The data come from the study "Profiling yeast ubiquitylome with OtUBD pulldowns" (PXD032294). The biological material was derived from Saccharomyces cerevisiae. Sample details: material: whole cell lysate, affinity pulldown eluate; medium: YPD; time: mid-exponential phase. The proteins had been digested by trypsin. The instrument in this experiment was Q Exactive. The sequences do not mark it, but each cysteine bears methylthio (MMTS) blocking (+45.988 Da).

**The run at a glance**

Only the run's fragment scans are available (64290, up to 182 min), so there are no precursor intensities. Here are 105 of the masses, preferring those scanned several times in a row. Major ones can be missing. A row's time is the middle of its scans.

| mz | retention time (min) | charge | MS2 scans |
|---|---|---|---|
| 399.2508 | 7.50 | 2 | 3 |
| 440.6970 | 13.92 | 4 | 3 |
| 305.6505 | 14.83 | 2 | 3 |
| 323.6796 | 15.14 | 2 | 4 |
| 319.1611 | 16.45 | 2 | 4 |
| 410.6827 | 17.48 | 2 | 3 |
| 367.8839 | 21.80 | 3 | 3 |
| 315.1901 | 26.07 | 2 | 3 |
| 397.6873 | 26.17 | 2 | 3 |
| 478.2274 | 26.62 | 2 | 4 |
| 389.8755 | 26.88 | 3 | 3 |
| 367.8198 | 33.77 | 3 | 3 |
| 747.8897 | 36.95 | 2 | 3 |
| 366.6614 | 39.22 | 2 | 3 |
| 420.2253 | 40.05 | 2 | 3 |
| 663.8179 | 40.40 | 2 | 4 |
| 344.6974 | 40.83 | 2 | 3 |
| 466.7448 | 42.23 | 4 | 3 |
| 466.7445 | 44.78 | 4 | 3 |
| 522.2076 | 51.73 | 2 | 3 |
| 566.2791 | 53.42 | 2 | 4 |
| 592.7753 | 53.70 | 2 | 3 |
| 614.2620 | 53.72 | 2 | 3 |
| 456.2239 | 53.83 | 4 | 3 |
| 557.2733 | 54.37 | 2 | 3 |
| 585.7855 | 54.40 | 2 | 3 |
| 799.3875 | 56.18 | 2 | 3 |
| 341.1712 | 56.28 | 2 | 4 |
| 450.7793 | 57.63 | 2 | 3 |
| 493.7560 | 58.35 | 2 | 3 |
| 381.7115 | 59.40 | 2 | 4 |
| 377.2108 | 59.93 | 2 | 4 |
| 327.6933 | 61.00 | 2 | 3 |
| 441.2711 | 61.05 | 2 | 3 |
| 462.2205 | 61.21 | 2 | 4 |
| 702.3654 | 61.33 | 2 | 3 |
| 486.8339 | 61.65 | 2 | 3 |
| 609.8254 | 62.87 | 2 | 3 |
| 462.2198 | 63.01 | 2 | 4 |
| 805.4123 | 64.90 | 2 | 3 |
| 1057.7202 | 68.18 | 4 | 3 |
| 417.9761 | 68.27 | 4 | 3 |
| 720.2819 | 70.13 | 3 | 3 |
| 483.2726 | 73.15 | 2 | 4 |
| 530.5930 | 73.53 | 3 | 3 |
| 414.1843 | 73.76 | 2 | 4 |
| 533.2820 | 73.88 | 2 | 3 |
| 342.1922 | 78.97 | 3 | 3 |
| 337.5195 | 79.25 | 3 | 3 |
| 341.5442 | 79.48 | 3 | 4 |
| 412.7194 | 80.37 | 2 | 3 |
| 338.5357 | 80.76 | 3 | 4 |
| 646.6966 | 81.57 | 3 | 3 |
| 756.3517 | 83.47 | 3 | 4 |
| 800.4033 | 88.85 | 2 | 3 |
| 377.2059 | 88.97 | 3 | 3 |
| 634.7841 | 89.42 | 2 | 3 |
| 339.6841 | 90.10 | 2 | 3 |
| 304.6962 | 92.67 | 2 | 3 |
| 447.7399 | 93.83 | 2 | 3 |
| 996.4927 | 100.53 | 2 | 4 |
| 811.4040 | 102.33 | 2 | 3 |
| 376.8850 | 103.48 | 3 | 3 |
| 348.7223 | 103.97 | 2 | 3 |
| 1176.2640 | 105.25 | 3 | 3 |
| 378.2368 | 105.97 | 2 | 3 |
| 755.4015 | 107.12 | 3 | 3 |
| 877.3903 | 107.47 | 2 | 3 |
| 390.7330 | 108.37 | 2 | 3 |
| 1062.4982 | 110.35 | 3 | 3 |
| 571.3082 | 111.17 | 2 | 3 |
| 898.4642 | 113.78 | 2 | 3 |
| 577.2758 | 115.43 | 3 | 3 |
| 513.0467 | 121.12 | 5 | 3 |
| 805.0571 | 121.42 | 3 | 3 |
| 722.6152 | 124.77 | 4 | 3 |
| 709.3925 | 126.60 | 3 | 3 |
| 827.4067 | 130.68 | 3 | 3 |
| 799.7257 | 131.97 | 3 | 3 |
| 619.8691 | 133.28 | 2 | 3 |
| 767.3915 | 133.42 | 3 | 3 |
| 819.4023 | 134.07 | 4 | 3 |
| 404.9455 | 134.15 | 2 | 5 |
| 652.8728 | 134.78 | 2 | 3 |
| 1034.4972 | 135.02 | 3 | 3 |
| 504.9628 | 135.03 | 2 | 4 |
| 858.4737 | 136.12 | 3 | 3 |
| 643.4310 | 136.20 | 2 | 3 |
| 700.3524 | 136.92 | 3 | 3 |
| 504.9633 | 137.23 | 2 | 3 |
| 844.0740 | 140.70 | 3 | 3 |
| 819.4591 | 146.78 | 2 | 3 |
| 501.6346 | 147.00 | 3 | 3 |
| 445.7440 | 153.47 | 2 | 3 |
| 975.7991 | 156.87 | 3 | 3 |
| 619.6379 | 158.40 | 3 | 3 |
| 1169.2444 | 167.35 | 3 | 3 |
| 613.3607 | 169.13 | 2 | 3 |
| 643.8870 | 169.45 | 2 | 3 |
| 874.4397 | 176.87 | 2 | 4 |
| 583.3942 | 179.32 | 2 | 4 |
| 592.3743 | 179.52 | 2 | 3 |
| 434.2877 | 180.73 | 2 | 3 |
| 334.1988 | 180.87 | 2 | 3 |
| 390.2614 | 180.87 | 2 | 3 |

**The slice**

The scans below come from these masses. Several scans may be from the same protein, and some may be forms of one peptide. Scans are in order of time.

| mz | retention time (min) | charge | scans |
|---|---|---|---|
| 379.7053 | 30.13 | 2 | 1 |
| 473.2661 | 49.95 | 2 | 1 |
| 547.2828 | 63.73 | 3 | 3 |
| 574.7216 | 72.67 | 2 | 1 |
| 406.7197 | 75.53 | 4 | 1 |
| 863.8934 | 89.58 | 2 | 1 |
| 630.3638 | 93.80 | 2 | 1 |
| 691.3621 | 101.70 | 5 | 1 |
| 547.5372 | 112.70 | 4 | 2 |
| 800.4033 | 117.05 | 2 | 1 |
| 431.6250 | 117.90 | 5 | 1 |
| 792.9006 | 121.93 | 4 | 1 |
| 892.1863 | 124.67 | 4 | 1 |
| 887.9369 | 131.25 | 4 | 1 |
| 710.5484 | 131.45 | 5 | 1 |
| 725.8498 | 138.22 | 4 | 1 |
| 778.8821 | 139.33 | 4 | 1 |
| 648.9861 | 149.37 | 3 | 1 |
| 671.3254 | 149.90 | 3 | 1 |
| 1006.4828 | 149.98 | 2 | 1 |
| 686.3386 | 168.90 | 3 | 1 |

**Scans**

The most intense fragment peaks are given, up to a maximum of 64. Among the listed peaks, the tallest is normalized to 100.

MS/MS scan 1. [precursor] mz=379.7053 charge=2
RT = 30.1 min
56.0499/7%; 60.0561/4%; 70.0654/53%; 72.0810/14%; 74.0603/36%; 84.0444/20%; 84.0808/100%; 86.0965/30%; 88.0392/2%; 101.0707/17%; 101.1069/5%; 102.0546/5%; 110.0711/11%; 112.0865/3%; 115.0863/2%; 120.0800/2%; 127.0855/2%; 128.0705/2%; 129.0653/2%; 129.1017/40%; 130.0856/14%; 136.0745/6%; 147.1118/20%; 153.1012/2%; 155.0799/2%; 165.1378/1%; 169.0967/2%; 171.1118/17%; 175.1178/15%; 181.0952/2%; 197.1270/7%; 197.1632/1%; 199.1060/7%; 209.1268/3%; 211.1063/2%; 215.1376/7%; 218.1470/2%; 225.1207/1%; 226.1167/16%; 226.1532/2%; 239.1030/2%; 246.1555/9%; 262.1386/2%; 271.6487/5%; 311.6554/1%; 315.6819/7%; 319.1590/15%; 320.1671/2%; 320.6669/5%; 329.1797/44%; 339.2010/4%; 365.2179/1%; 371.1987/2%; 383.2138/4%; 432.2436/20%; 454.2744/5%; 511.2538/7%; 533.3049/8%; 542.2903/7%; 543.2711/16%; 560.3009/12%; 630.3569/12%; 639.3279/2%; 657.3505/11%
Best hit: TPQIGDK (0.99)
From: DNA-directed RNA polymerase I subunit RPA135 (RPA135, P22138)
Peak labels: 147.1118 -> y1 | 262.1386 -> y2 | 319.1590 -> y3 | 432.2436 -> y4 | 560.3009 -> y5 | 657.3505 -> y6 | 329.1797 -> y6²⁺ | 199.1060 -> b2 | 129.1017 -> y1-H2O | 130.0856 -> y1-NH3 | 542.2903 -> y5-H2O | 543.2711 -> y5-NH3 | 271.6487 -> y5-H2O²⁺ | 320.6669 -> y6-NH3²⁺ | 181.0952 -> b2-H2O | 74.0603 -> a1 | 171.1118 -> a2 | 226.1167 -> int. PQ | 339.2010 -> int. PQI | 70.0654 -> imm P | 84.0444 -> imm Q-NH3 | 84.0808 -> imm K-NH3 | 86.0965 -> imm L/I | 88.0392 -> imm D | 101.0707 -> imm Q | 101.1069 -> imm K

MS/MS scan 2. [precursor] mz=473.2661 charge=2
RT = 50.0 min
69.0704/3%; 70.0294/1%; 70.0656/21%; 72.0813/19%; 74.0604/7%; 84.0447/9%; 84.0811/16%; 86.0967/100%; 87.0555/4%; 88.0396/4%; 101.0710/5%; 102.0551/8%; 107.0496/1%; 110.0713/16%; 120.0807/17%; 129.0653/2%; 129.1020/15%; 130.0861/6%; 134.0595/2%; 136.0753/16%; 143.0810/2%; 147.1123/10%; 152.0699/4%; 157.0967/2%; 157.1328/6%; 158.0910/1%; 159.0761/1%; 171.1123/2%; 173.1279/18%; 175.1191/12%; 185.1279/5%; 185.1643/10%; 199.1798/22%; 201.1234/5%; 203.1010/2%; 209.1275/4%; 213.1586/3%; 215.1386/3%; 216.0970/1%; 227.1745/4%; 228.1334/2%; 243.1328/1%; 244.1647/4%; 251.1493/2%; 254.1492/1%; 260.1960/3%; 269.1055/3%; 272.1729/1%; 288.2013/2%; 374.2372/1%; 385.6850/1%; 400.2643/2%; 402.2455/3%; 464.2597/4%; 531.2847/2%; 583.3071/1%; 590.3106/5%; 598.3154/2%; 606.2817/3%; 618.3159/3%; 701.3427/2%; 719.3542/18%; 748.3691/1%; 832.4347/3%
Best hit: IIETDNLK (0.99)
From: Protein-lysine N-methyltransferase EFM4 (EFM4, P40516)
Peak labels: 147.1123 -> y1 | 260.1960 -> y2 | 374.2372 -> y3 | 590.3106 -> y5 | 719.3542 -> y6 | 832.4347 -> y7 | 227.1745 -> b2 | 129.1020 -> y1-H2O | 130.0861 -> y1-NH3 | 701.3427 -> y6-H2O | 199.1798 -> a2 | 464.2597 -> precursor-H2O²⁺ | 74.0604 -> imm T | 84.0447 -> imm E-H2O | 84.0811 -> imm K-NH3 | 86.0967 -> imm L/I | 87.0555 -> imm N | 88.0396 -> imm D | 102.0551 -> imm E

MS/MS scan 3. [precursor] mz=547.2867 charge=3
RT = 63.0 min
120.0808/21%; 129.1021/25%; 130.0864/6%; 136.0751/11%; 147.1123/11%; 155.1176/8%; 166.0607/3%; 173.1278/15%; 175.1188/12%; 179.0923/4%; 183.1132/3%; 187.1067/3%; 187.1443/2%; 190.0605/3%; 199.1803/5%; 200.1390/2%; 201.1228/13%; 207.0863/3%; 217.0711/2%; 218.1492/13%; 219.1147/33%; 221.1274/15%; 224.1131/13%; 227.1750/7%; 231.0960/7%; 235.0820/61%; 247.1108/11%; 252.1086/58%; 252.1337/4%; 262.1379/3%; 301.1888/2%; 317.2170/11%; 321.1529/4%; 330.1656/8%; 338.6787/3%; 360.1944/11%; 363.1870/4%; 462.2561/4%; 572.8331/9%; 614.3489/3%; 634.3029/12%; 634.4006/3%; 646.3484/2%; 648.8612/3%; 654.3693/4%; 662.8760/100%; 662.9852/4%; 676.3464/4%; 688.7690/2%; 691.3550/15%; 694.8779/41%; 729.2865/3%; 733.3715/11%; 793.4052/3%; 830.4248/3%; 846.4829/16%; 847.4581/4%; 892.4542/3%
Best hit: NHPM(+15.99)AIIRPSFANR (0.99)
From: DNA-directed RNA polymerase I subunit RPA135 (RPA135, P22138)
Peak labels: 175.1188 -> y1 | 360.1944 -> y3 | 691.3550 -> y6 | 847.4581 -> y7 | 572.8331 -> y10²⁺ | 646.3484 -> y11²⁺ | 694.8779 -> y12²⁺ | 252.1086 -> b2 | 793.4052 -> b7 | 676.3464 -> b12²⁺ | 733.3715 -> b13²⁺ | 830.4248 -> y7-NH3 | 614.3489 -> y11-CH4SO²⁺ | 662.8760 -> y12-CH4SO²⁺ | 235.0820 -> b2-NH3 | 224.1131 -> a2 | 199.1803 -> int. II-CO | 219.1147 -> int. FA | 227.1750 -> int. II | 120.0808 -> imm F

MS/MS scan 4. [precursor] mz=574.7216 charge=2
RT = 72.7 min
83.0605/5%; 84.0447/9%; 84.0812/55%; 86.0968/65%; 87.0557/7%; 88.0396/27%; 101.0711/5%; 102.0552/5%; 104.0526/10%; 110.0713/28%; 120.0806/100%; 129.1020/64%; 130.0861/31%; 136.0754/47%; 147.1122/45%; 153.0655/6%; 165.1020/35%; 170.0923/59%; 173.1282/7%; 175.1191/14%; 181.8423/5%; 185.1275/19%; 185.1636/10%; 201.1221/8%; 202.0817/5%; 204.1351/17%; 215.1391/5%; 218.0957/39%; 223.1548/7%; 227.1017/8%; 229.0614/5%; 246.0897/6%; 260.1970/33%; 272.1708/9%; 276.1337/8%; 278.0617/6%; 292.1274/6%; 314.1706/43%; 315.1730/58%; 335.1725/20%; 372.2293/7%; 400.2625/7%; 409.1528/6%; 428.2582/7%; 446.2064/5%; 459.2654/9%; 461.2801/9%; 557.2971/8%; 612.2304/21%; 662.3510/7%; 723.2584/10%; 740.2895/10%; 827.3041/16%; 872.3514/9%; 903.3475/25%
Best hit: NMYQCQMGK (0.99)
From: DNA-directed RNA polymerase I subunit RPA135 (RPA135, P22138)
Peak labels: 147.1122 -> y1 | 204.1351 -> y2 | 335.1725 -> y3 | 612.2304 -> y5 | 740.2895 -> y6 | 903.3475 -> y7 | 246.0897 -> b2 | 409.1528 -> b3 | 129.1020 -> y1-H2O | 130.0861 -> y1-NH3 | 446.2064 -> y4-NH3 | 723.2584 -> y6-NH3 | 229.0614 -> b2-NH3 | 87.0557 -> a1 | 218.0957 -> a2 | 84.0447 -> imm Q-NH3 | 84.0812 -> imm K-NH3 | 101.0711 -> imm Q | 104.0526 -> imm M | 136.0754 -> imm Y

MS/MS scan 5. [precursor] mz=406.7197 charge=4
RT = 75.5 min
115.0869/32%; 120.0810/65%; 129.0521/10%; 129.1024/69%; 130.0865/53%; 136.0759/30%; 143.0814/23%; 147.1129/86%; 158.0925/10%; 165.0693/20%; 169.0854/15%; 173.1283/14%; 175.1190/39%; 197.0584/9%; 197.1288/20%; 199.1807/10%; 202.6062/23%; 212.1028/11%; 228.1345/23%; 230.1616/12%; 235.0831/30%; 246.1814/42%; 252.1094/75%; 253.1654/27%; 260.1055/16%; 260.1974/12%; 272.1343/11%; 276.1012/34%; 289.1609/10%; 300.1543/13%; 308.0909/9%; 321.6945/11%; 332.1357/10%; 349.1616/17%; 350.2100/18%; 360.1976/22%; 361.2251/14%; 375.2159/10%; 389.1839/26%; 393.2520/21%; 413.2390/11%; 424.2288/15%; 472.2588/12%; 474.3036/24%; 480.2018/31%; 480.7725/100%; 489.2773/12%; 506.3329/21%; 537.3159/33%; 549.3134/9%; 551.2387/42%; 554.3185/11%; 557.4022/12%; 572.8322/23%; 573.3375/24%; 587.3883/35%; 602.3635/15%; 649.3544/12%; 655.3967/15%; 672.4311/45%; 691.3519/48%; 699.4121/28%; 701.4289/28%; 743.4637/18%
Against scan 3, the neutral mass is about 15.99 Da lighter. Recurring here: that scan's b2, y1, y3, y6 and y10²⁺.
Best hit: NHPMAIIRPSFANR (0.99)
From: DNA-directed RNA polymerase I subunit RPA135 (RPA135, P22138)
Peak labels: 175.1190 -> y1 | 289.1609 -> y2 | 360.1976 -> y3 | 691.3519 -> y6 | 424.2288 -> y7²⁺ | 480.7725 -> y8²⁺ | 537.3159 -> y9²⁺ | 572.8322 -> y10²⁺ | 252.1094 -> b2 | 349.1616 -> b3 | 480.2018 -> b4 | 551.2387 -> b5 | 158.0925 -> y1-NH3 | 272.1343 -> y2-NH3 | 472.2588 -> y8-NH3²⁺ | 235.0831 -> b2-NH3 | 332.1357 -> b3-NH3 | 120.0810 -> imm F | 573.3375 -> y10²⁺ M+1

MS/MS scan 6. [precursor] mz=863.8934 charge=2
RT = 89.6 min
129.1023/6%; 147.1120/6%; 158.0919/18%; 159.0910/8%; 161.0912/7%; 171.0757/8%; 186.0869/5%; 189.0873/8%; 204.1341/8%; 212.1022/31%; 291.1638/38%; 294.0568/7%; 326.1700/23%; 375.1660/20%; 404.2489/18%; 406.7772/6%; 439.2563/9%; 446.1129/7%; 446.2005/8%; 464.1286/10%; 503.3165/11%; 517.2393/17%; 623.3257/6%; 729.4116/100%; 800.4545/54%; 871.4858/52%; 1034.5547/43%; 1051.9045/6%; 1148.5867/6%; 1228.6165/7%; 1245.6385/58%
Best hit: TSCGSPNYAAPEVISGK (0.99)
From: Carbon catabolite-derepressing protein kinase (SNF1, P06782)
Peak labels: 147.1120 -> y1 | 204.1341 -> y2 | 291.1638 -> y3 | 404.2489 -> y4 | 503.3165 -> y5 | 729.4116 -> y7 | 800.4545 -> y8 | 871.4858 -> y9 | 1034.5547 -> y10 | 1148.5867 -> y11 | 1245.6385 -> y12 | 623.3257 -> y12²⁺ | 189.0873 -> b2 | 129.1023 -> y1-H2O | 1228.6165 -> y12-NH3 | 171.0757 -> b2-H2O | 464.1286 -> b5-H2O | 161.0912 -> a2 | 212.1022 -> int. PN | 294.0568 -> int. SCG | 326.1700 -> int. PEV | 375.1660 -> int. PNY | 439.2563 -> int. PEVI | 446.2005 -> int. PNYA | 517.2393 -> int. PNYAA

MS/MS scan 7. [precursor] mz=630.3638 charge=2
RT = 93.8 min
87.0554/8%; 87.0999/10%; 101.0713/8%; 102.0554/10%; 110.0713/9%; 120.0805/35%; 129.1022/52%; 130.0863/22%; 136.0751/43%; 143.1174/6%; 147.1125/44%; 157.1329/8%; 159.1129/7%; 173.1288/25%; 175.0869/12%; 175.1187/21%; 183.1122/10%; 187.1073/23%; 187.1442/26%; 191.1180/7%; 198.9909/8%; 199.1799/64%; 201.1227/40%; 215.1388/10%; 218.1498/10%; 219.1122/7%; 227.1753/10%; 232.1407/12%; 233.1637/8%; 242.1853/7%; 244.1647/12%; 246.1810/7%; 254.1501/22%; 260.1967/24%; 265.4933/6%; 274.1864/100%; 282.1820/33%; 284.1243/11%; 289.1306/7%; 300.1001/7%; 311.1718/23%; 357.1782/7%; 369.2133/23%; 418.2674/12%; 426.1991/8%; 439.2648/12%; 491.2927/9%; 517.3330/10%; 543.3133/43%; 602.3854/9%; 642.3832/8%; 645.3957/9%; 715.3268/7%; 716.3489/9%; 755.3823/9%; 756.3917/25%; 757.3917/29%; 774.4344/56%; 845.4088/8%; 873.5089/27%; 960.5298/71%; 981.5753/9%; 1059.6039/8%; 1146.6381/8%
Best hit: LSVSVEQVSIAK (0.99)
From: DNA-directed RNA polymerase I subunit RPA135 (RPA135, P22138)
Peak labels: 147.1125 -> y1 | 218.1498 -> y2 | 418.2674 -> y4 | 517.3330 -> y5 | 645.3957 -> y6 | 774.4344 -> y7 | 873.5089 -> y8 | 960.5298 -> y9 | 1059.6039 -> y10 | 1146.6381 -> y11 | 201.1227 -> b2 | 129.1022 -> y1-H2O | 130.0863 -> y1-NH3 | 183.1122 -> b2-H2O | 282.1820 -> b3-H2O | 369.2133 -> b4-H2O | 173.1288 -> a2 | 357.1782 -> int. VEQ | 101.0713 -> imm Q | 102.0554 -> imm E

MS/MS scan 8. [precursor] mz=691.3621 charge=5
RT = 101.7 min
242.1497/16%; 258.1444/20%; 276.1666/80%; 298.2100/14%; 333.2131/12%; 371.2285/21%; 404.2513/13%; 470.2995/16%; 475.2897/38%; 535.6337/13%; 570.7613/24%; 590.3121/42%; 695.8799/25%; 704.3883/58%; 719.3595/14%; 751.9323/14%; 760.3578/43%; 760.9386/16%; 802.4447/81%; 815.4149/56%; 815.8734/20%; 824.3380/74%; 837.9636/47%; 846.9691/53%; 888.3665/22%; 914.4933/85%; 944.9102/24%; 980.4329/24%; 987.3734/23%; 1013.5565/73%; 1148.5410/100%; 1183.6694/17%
Best hit: RKELGTLLSHQGSITALQFSHPASSSEDAAVSK (0.90)
From: Protein MAK11 (MAK11, P20484)
Peak labels: 333.2131 -> y3 | 404.2513 -> y4 | 475.2897 -> y5 | 590.3121 -> y6 | 719.3595 -> y7 | 1148.5410 -> y12 | 760.3578 -> y15²⁺ | 704.3883 -> b13²⁺ | 760.9386 -> b14²⁺ | 846.9691 -> b16²⁺ | 815.8734 -> y16-NH3²⁺ | 695.8799 -> b13-NH3²⁺ | 751.9323 -> b14-H2O²⁺ | 802.4447 -> b15-H2O²⁺ | 837.9636 -> b16-H2O²⁺ | 242.1497 -> int. LQ | 258.1444 -> int. KE | 371.2285 -> int. KEL

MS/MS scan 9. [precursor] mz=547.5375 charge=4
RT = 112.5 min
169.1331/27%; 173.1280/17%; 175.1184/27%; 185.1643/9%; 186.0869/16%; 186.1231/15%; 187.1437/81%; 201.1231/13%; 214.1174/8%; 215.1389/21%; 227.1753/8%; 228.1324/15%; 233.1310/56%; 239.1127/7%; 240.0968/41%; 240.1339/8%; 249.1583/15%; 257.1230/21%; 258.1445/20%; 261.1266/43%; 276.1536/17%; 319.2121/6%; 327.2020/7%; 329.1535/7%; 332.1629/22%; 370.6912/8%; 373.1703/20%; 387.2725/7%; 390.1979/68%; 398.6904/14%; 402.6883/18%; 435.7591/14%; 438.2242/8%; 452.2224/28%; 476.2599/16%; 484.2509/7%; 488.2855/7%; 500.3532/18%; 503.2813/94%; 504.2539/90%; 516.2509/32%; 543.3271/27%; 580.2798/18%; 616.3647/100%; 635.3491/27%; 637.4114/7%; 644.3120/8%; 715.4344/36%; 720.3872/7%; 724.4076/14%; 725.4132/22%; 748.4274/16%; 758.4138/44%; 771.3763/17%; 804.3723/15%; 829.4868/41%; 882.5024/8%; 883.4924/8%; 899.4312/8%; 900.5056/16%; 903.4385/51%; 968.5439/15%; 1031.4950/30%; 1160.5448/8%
Best hit: unassigned

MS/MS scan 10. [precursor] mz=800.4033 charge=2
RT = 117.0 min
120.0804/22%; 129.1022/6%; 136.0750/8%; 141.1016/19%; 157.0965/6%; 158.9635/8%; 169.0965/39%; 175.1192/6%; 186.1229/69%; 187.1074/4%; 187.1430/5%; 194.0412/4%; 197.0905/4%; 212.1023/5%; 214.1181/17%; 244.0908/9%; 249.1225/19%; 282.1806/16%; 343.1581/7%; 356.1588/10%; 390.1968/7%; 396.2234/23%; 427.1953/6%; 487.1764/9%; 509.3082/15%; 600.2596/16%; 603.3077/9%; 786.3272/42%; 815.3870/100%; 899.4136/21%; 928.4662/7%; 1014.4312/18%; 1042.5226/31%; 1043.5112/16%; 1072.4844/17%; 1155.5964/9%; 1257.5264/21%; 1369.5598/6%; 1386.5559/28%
Best hit: EFPAINIPDNVNEK (0.90)
From: ERAD-associated E3 ubiquitin-protein ligase ASI1 (ASI1, P54074)
Peak labels: 390.1968 -> y3 | 603.3077 -> y5 | 815.3870 -> y7 | 928.4662 -> y8 | 1042.5226 -> y9 | 1155.5964 -> y10 | 129.1022 -> y1-H2O | 356.1588 -> b3-H2O | 427.1953 -> b4-H2O | 249.1225 -> a2 | 282.1806 -> int. PAI | 343.1581 -> int. VNE | 396.2234 -> int. PAIN | 509.3082 -> int. PAINI | 120.0804 -> imm F

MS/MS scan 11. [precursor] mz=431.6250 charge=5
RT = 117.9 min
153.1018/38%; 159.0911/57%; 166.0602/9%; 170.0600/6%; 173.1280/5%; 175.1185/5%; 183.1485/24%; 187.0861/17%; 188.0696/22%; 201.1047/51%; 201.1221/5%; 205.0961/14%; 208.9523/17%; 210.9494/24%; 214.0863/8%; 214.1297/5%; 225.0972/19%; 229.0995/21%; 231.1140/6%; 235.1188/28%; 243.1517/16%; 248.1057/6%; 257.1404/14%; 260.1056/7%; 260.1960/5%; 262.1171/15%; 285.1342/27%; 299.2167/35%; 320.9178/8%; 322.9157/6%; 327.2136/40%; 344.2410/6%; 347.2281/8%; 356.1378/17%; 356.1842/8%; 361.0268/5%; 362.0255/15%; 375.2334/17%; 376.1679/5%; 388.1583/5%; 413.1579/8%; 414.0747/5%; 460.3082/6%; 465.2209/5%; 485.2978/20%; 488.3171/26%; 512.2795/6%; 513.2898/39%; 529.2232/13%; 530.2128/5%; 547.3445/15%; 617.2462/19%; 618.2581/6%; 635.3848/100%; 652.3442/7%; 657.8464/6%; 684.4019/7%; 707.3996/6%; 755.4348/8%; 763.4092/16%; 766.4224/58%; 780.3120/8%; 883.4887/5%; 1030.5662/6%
Best hit: TPHFM(+15.99)PIFHFQAHSLSIK (0.90)
From: Protein MAK11 (MAK11, P20484)
Peak labels: 260.1960 -> y2 | 347.2281 -> y3 | 460.3082 -> y4 | 547.3445 -> y5 | 684.4019 -> y6 | 755.4348 -> y7 | 883.4887 -> y8 | 1030.5662 -> y9 | 657.8464 -> y11²⁺ | 465.2209 -> b4-H2O

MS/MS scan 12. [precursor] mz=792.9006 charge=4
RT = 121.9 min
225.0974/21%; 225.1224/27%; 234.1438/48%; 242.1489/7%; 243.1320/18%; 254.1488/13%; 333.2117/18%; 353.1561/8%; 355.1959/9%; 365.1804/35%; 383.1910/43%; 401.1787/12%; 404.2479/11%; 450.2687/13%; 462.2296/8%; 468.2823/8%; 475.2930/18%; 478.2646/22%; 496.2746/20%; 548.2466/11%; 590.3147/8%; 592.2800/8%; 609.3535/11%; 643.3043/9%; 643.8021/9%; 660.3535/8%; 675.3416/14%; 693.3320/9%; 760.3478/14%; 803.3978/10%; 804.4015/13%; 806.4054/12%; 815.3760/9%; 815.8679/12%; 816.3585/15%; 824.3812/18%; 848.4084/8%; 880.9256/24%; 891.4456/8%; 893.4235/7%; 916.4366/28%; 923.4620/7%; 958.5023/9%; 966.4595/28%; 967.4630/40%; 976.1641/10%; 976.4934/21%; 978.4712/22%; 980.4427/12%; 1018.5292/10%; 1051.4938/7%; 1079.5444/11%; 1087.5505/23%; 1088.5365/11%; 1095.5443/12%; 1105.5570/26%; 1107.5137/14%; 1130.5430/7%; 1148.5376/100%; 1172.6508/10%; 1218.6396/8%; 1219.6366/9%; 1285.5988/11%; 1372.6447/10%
Relative to scan 8, the neutral mass is about 284.20 Da lighter. The peaks in common include scan 8's y3, y4, y5, y6, y12 and y15²⁺.
Best hit: ELGTLLSHQGSITALQFSHPASSSEDAAVSK (0.99)
From: Protein MAK11 (MAK11, P20484)
Peak labels: 234.1438 -> y2 | 333.2117 -> y3 | 404.2479 -> y4 | 475.2930 -> y5 | 590.3147 -> y6 | 893.4235 -> y9 | 980.4427 -> y10 | 1051.4938 -> y11 | 1148.5376 -> y12 | 1285.5988 -> y13 | 643.3043 -> y13²⁺ | 1372.6447 -> y14 | 760.3478 -> y15²⁺ | 824.3812 -> y16²⁺ | 880.9256 -> y17²⁺ | 916.4366 -> y18²⁺ | 1095.5443 -> y22²⁺ | 923.4620 -> y27³⁺ | 976.1641 -> y29³⁺ | 243.1320 -> b2 | 1130.5430 -> y12-H2O | 815.3760 -> y16-H2O²⁺ | 815.8679 -> y16-NH3²⁺ | 225.1224 -> b2-H2O | 383.1910 -> b4-H2O | 496.2746 -> b5-H2O | 609.3535 -> b6-H2O | 1018.5292 -> b10-H2O | 1105.5570 -> b11-H2O | 1218.6396 -> b12-H2O | 1219.6366 -> b12-NH3 | 660.3535 -> b13-H2O²⁺ | 225.0974 -> int. SH | 242.1489 -> int. LQ | 353.1561 -> int. SHQ | 643.8021 -> y13²⁺ M+1 | 976.4934 -> y29³⁺ M+1
Probable co-eluting peptide: ESYVDKHPVVTFNQETDVIYQNVSAER, charge 4, m/z 792.64; its peaks: 462.2296 -> y4 | 675.3416 -> y6 | 803.3978 -> y7 | 966.4595 -> y8 | 1079.5444 -> y9

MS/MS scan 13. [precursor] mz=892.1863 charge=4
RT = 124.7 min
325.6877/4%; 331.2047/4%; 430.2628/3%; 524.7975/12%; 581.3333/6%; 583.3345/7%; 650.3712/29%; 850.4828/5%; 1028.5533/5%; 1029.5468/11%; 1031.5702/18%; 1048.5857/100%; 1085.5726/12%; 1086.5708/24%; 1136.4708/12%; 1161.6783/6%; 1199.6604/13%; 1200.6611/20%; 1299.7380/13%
Best hit: TYHQSPFM(+15.99)DQYKEEDSTVSILPTSLPQIHR selected as M+2 (0.55)
From: Carbon catabolite-derepressing protein kinase (SNF1, P06782), if the peptide is right
Peak labels: 650.3712 -> y5 | 325.6877 -> y5²⁺ | 850.4828 -> y7 | 1048.5857 -> y9 | 524.7975 -> y9²⁺ | 1161.6783 -> y10 | 581.3333 -> y10²⁺ | 1031.5702 -> y9-NH3 | 1136.4708 -> b19-H2O²⁺

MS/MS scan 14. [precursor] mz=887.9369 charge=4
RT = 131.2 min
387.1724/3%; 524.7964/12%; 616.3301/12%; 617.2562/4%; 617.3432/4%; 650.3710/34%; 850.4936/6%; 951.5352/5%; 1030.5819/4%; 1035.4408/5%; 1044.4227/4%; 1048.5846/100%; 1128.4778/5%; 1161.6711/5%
Best hit: TYHQSPFMDQYKEEDSTVSILPTSLPQIHR selected as M+1 (0.60)
From: Carbon catabolite-derepressing protein kinase (SNF1, P06782), if the peptide is right
Peak labels: 650.3710 -> y5 | 850.4936 -> y7 | 951.5352 -> y8 | 1048.5846 -> y9 | 524.7964 -> y9²⁺ | 1161.6711 -> y10 | 1044.4227 -> b17²⁺ | 1030.5819 -> y9-H2O | 1128.4778 -> b19-H2O²⁺

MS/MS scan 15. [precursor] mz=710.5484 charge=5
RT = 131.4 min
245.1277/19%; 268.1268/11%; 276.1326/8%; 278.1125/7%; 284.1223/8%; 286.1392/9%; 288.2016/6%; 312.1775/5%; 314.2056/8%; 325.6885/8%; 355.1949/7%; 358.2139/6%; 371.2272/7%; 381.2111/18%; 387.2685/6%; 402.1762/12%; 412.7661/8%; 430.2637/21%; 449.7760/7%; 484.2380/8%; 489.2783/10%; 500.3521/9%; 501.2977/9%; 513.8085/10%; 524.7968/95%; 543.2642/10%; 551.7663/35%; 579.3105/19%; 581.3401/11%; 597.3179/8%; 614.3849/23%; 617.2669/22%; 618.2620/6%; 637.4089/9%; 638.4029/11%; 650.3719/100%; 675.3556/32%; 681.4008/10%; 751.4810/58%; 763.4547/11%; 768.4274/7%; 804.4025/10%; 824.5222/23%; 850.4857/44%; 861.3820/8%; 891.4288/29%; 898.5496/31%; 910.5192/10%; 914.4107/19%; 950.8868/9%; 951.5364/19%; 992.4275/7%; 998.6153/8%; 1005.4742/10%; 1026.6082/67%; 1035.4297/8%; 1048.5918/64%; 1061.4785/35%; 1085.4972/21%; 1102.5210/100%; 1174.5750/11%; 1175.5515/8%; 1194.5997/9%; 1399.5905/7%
Best hit: TYHQSPFMDQYKEEDSTVSILPTSLPQIHR selected as M+1 (0.85)
From: Carbon catabolite-derepressing protein kinase (SNF1, P06782)
Peak labels: 312.1775 -> y2 | 650.3719 -> y5 | 325.6885 -> y5²⁺ | 763.4547 -> y6 | 850.4857 -> y7 | 951.5364 -> y8 | 1048.5918 -> y9 | 524.7968 -> y9²⁺ | 581.3401 -> y10²⁺ | 681.4008 -> y12²⁺ | 402.1762 -> b3 | 617.2669 -> b5 | 861.3820 -> b7 | 992.4275 -> b8 | 618.2620 -> b10²⁺ | 1035.4297 -> b17-H2O²⁺ | 268.1268 -> int. PTS-H2O | 286.1392 -> int. PTS | 314.2056 -> int. SIL

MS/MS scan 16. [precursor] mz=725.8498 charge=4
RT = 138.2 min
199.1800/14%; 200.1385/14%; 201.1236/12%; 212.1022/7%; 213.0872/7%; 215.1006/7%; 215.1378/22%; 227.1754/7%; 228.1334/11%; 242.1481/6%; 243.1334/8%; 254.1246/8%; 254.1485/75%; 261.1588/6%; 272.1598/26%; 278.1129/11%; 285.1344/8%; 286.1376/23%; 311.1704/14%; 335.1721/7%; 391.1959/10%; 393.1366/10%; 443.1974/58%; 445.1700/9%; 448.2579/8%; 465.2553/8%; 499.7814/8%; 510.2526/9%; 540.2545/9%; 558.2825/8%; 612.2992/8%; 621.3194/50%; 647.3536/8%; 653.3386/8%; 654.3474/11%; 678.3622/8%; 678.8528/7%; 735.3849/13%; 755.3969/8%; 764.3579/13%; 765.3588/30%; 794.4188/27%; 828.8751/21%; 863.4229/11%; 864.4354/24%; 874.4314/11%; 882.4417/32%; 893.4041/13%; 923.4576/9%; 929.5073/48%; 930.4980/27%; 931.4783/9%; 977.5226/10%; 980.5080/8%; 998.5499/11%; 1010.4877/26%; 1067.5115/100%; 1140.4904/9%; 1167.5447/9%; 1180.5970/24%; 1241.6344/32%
Best hit: NRGDPITQHFGFGNDEWPKEWLEK (0.90)
From: DNA-directed RNA polymerase I subunit RPA135 (RPA135, P22138)
Peak labels: 929.5073 -> y7 | 465.2553 -> y7²⁺ | 443.1974 -> b4 | 540.2545 -> b5 | 653.3386 -> b6 | 882.4417 -> b8 | 510.2526 -> b9²⁺ | 612.2992 -> b11²⁺ | 828.8751 -> b15²⁺ | 893.4041 -> b16²⁺ | 558.2825 -> y4-NH3 | 254.1246 -> b2-NH3 | 864.4354 -> b8-H2O

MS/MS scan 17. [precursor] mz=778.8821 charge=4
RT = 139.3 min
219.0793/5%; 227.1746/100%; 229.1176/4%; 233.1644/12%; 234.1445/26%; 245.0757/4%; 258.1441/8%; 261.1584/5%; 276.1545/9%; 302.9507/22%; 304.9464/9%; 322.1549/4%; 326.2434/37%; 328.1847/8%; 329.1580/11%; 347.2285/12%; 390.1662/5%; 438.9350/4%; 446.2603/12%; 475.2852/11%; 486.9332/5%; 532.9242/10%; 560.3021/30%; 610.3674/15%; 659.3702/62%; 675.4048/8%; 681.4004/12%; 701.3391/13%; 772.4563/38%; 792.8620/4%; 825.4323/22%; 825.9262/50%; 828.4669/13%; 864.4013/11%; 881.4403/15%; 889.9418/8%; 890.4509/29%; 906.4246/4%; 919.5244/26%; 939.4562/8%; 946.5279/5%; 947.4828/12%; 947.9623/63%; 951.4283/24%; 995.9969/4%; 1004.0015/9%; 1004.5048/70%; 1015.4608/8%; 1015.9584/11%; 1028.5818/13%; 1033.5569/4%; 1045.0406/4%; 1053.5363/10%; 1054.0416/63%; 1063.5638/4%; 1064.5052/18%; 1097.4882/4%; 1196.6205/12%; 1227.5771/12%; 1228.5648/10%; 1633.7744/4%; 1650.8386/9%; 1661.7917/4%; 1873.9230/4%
Best hit: MSPYELVQHKEESDEIGGYFIVNGIEK selected as M+1 (0.90)
From: DNA-directed RNA polymerase I subunit RPA135 (RPA135, P22138)
Peak labels: 276.1545 -> y2 | 446.2603 -> y4 | 560.3021 -> y5 | 659.3702 -> y6 | 772.4563 -> y7 | 919.5244 -> y8 | 1196.6205 -> y11 | 219.0793 -> b2 | 1015.4608 -> b18²⁺ | 258.1441 -> y2-H2O | 1015.9584 -> b18²⁺ M+1

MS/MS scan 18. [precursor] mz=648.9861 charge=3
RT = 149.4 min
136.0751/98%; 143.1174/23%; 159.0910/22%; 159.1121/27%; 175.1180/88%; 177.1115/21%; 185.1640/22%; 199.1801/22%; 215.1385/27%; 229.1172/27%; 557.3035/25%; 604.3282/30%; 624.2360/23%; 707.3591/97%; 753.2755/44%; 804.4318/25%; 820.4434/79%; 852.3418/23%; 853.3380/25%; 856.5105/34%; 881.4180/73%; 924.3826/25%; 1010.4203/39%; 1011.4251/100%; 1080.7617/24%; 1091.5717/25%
Best hit: RFFQQIISAVEYCHR selected as M+2 (0.99)
From: Carbon catabolite-derepressing protein kinase (SNF1, P06782)
Peak labels: 175.1180 -> y1 | 624.2360 -> y4 | 753.2755 -> y5 | 852.3418 -> y6 | 1010.4203 -> y8 | 707.3591 -> b5 | 820.4434 -> b6 | 229.1172 -> int. VE | 136.0751 -> imm Y | 853.3380 -> y6 M+1 | 1011.4251 -> y8 M+1

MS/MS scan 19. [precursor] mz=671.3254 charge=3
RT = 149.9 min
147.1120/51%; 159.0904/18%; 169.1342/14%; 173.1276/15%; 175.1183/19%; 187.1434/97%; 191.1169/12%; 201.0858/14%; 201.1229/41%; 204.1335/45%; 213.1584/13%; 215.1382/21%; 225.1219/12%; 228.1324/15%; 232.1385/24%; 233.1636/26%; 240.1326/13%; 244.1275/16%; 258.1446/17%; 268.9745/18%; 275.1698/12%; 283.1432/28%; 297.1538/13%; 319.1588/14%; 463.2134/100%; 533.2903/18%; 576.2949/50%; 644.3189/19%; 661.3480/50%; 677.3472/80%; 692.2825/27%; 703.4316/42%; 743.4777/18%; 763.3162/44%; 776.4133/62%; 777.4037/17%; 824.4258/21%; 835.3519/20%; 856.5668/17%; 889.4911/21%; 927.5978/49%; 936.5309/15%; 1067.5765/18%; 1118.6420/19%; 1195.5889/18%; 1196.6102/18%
Best hit: FYTNEFGTYLVTIGSDGK (0.90)
From: Protein MAK11 (MAK11, P20484)
Peak labels: 147.1120 -> y1 | 204.1335 -> y2 | 319.1588 -> y3 | 463.2134 -> y5 | 576.2949 -> y6 | 677.3472 -> y7 | 776.4133 -> y8 | 889.4911 -> y9 | 283.1432 -> a2 | 240.1326 -> int. IGS-H2O | 258.1446 -> int. IGS

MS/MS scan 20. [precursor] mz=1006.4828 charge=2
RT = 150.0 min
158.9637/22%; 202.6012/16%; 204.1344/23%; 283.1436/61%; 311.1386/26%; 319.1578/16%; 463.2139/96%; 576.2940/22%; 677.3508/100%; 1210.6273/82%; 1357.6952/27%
Same neutral mass as scan 19, in a different charge state and at about the same time. Recurring here: that scan's y2, y3, y5, y6 and y7.
Best hit: FYTNEFGTYLVTIGSDGK (0.90)
From: Protein MAK11 (MAK11, P20484)
Peak labels: 204.1344 -> y2 | 319.1578 -> y3 | 463.2139 -> y5 | 576.2940 -> y6 | 677.3508 -> y7 | 1210.6273 -> y12 | 1357.6952 -> y13 | 311.1386 -> b2 | 283.1436 -> a2

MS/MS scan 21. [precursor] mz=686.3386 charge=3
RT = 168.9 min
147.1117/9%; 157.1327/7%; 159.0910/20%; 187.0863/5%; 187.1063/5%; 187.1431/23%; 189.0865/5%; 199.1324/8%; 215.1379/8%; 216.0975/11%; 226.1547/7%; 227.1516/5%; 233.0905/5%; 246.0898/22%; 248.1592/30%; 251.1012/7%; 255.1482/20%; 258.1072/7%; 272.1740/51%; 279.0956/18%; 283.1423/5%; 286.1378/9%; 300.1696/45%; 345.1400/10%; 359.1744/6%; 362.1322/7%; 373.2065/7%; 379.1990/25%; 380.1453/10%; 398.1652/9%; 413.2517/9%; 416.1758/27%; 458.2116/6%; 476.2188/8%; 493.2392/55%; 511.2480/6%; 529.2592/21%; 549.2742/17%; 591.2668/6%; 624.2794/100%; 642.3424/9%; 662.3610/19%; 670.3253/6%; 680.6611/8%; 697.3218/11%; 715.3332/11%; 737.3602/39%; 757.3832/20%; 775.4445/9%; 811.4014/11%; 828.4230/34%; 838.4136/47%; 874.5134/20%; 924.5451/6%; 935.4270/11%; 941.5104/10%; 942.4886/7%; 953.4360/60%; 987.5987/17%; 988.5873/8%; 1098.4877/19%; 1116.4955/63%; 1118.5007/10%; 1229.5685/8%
Best hit: WLISQEAIYDTIMNMTK (0.99)
From: ATP synthase subunit a (ATP6, P00854)
Peak labels: 147.1117 -> y1 | 248.1592 -> y2 | 379.1990 -> y3 | 493.2392 -> y4 | 624.2794 -> y5 | 737.3602 -> y6 | 838.4136 -> y7 | 953.4360 -> y8 | 1116.4955 -> y9 | 1229.5685 -> y10 | 715.3332 -> y12²⁺ | 300.1696 -> b2 | 413.2517 -> b3 | 757.3832 -> b6 | 828.4230 -> b7 | 941.5104 -> b8 | 476.2188 -> y4-NH3 | 935.4270 -> y8-H2O | 1098.4877 -> y9-H2O | 811.4014 -> b7-NH3 | 272.1740 -> a2 | 680.6611 -> precursor-NH3³⁺ | 187.1431 -> int. TI-CO | 215.1379 -> int. TI | 216.0975 -> int. SQ | 246.0898 -> int. MN | 251.1012 -> int. YD-CO | 258.1072 -> int. QE | 279.0956 -> int. YD | 345.1400 -> int. SQE | 359.1744 -> int. IMN | 362.1322 -> int. YDT-H2O | 380.1453 -> int. YDT | 416.1758 -> int. SQEA | 159.0910 -> imm W

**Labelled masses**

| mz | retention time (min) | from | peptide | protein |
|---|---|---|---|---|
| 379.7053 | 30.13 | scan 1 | TPQIGDK | RPA135 |
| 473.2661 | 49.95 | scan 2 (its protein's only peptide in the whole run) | IIETDNLK | EFM4 (rests on one peptide) |
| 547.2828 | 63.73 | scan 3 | NHPM(+15.99)AIIRPSFANR | RPA135 |
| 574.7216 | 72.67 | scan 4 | NMYQCQMGK | RPA135 |
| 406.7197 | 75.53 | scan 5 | NHPMAIIRPSFANR | RPA135 |
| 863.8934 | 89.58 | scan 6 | TSCGSPNYAAPEVISGK | SNF1 |
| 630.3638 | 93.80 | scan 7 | LSVSVEQVSIAK | RPA135 |
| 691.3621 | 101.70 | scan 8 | RKELGTLLSHQGSITALQFSHPASSSEDAAVSK | MAK11 |
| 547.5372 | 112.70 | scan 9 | no label | - |
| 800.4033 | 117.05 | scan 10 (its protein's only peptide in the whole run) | EFPAINIPDNVNEK | ASI1 (rests on one peptide) |
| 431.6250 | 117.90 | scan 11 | TPHFM(+15.99)PIFHFQAHSLSIK | MAK11 |
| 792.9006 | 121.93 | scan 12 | ELGTLLSHQGSITALQFSHPASSSEDAAVSK | MAK11 |
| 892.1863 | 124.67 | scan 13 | TYHQSPFM(+15.99)DQYKEEDSTVSILPTSLPQIHR selected as M+2 (uncertain) | SNF1, if the peptide is right |
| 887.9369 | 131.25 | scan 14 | TYHQSPFMDQYKEEDSTVSILPTSLPQIHR selected as M+1 (uncertain) | SNF1, if the peptide is right |
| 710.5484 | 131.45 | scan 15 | TYHQSPFMDQYKEEDSTVSILPTSLPQIHR selected as M+1 | SNF1 |
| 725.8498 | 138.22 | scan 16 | NRGDPITQHFGFGNDEWPKEWLEK | RPA135 |
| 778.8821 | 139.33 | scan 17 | MSPYELVQHKEESDEIGGYFIVNGIEK selected as M+1 | RPA135 |
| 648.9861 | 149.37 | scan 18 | RFFQQIISAVEYCHR selected as M+2 | SNF1 |
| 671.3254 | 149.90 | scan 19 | FYTNEFGTYLVTIGSDGK | MAK11 |
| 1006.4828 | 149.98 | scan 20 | FYTNEFGTYLVTIGSDGK | MAK11 |
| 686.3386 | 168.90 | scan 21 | WLISQEAIYDTIMNMTK | ATP6 |

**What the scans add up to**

- Scans 1, 3, 4, 5, 7, 16 and 17: 6 peptides of DNA-directed RNA polymerase I subunit RPA135 (RPA135, P22138). These scans cover residues 95-106, 175-201, 212-225, 715-723, 816-839 and 910-916 of its 1203 residues.
- Scans 6, 15 and 18: 3 peptides of Carbon catabolite-derepressing protein kinase (SNF1, P06782). These scans cover residues 156-170, 210-226 and 450-479 of its 633 residues. Scans 13 and 14 may belong here too.
- Scans 8, 11, 12, 19 and 20: 4 peptides of Protein MAK11 (MAK11, P20484). These scans cover residues 39-56, 82-114 and 308-325 of its 414 residues.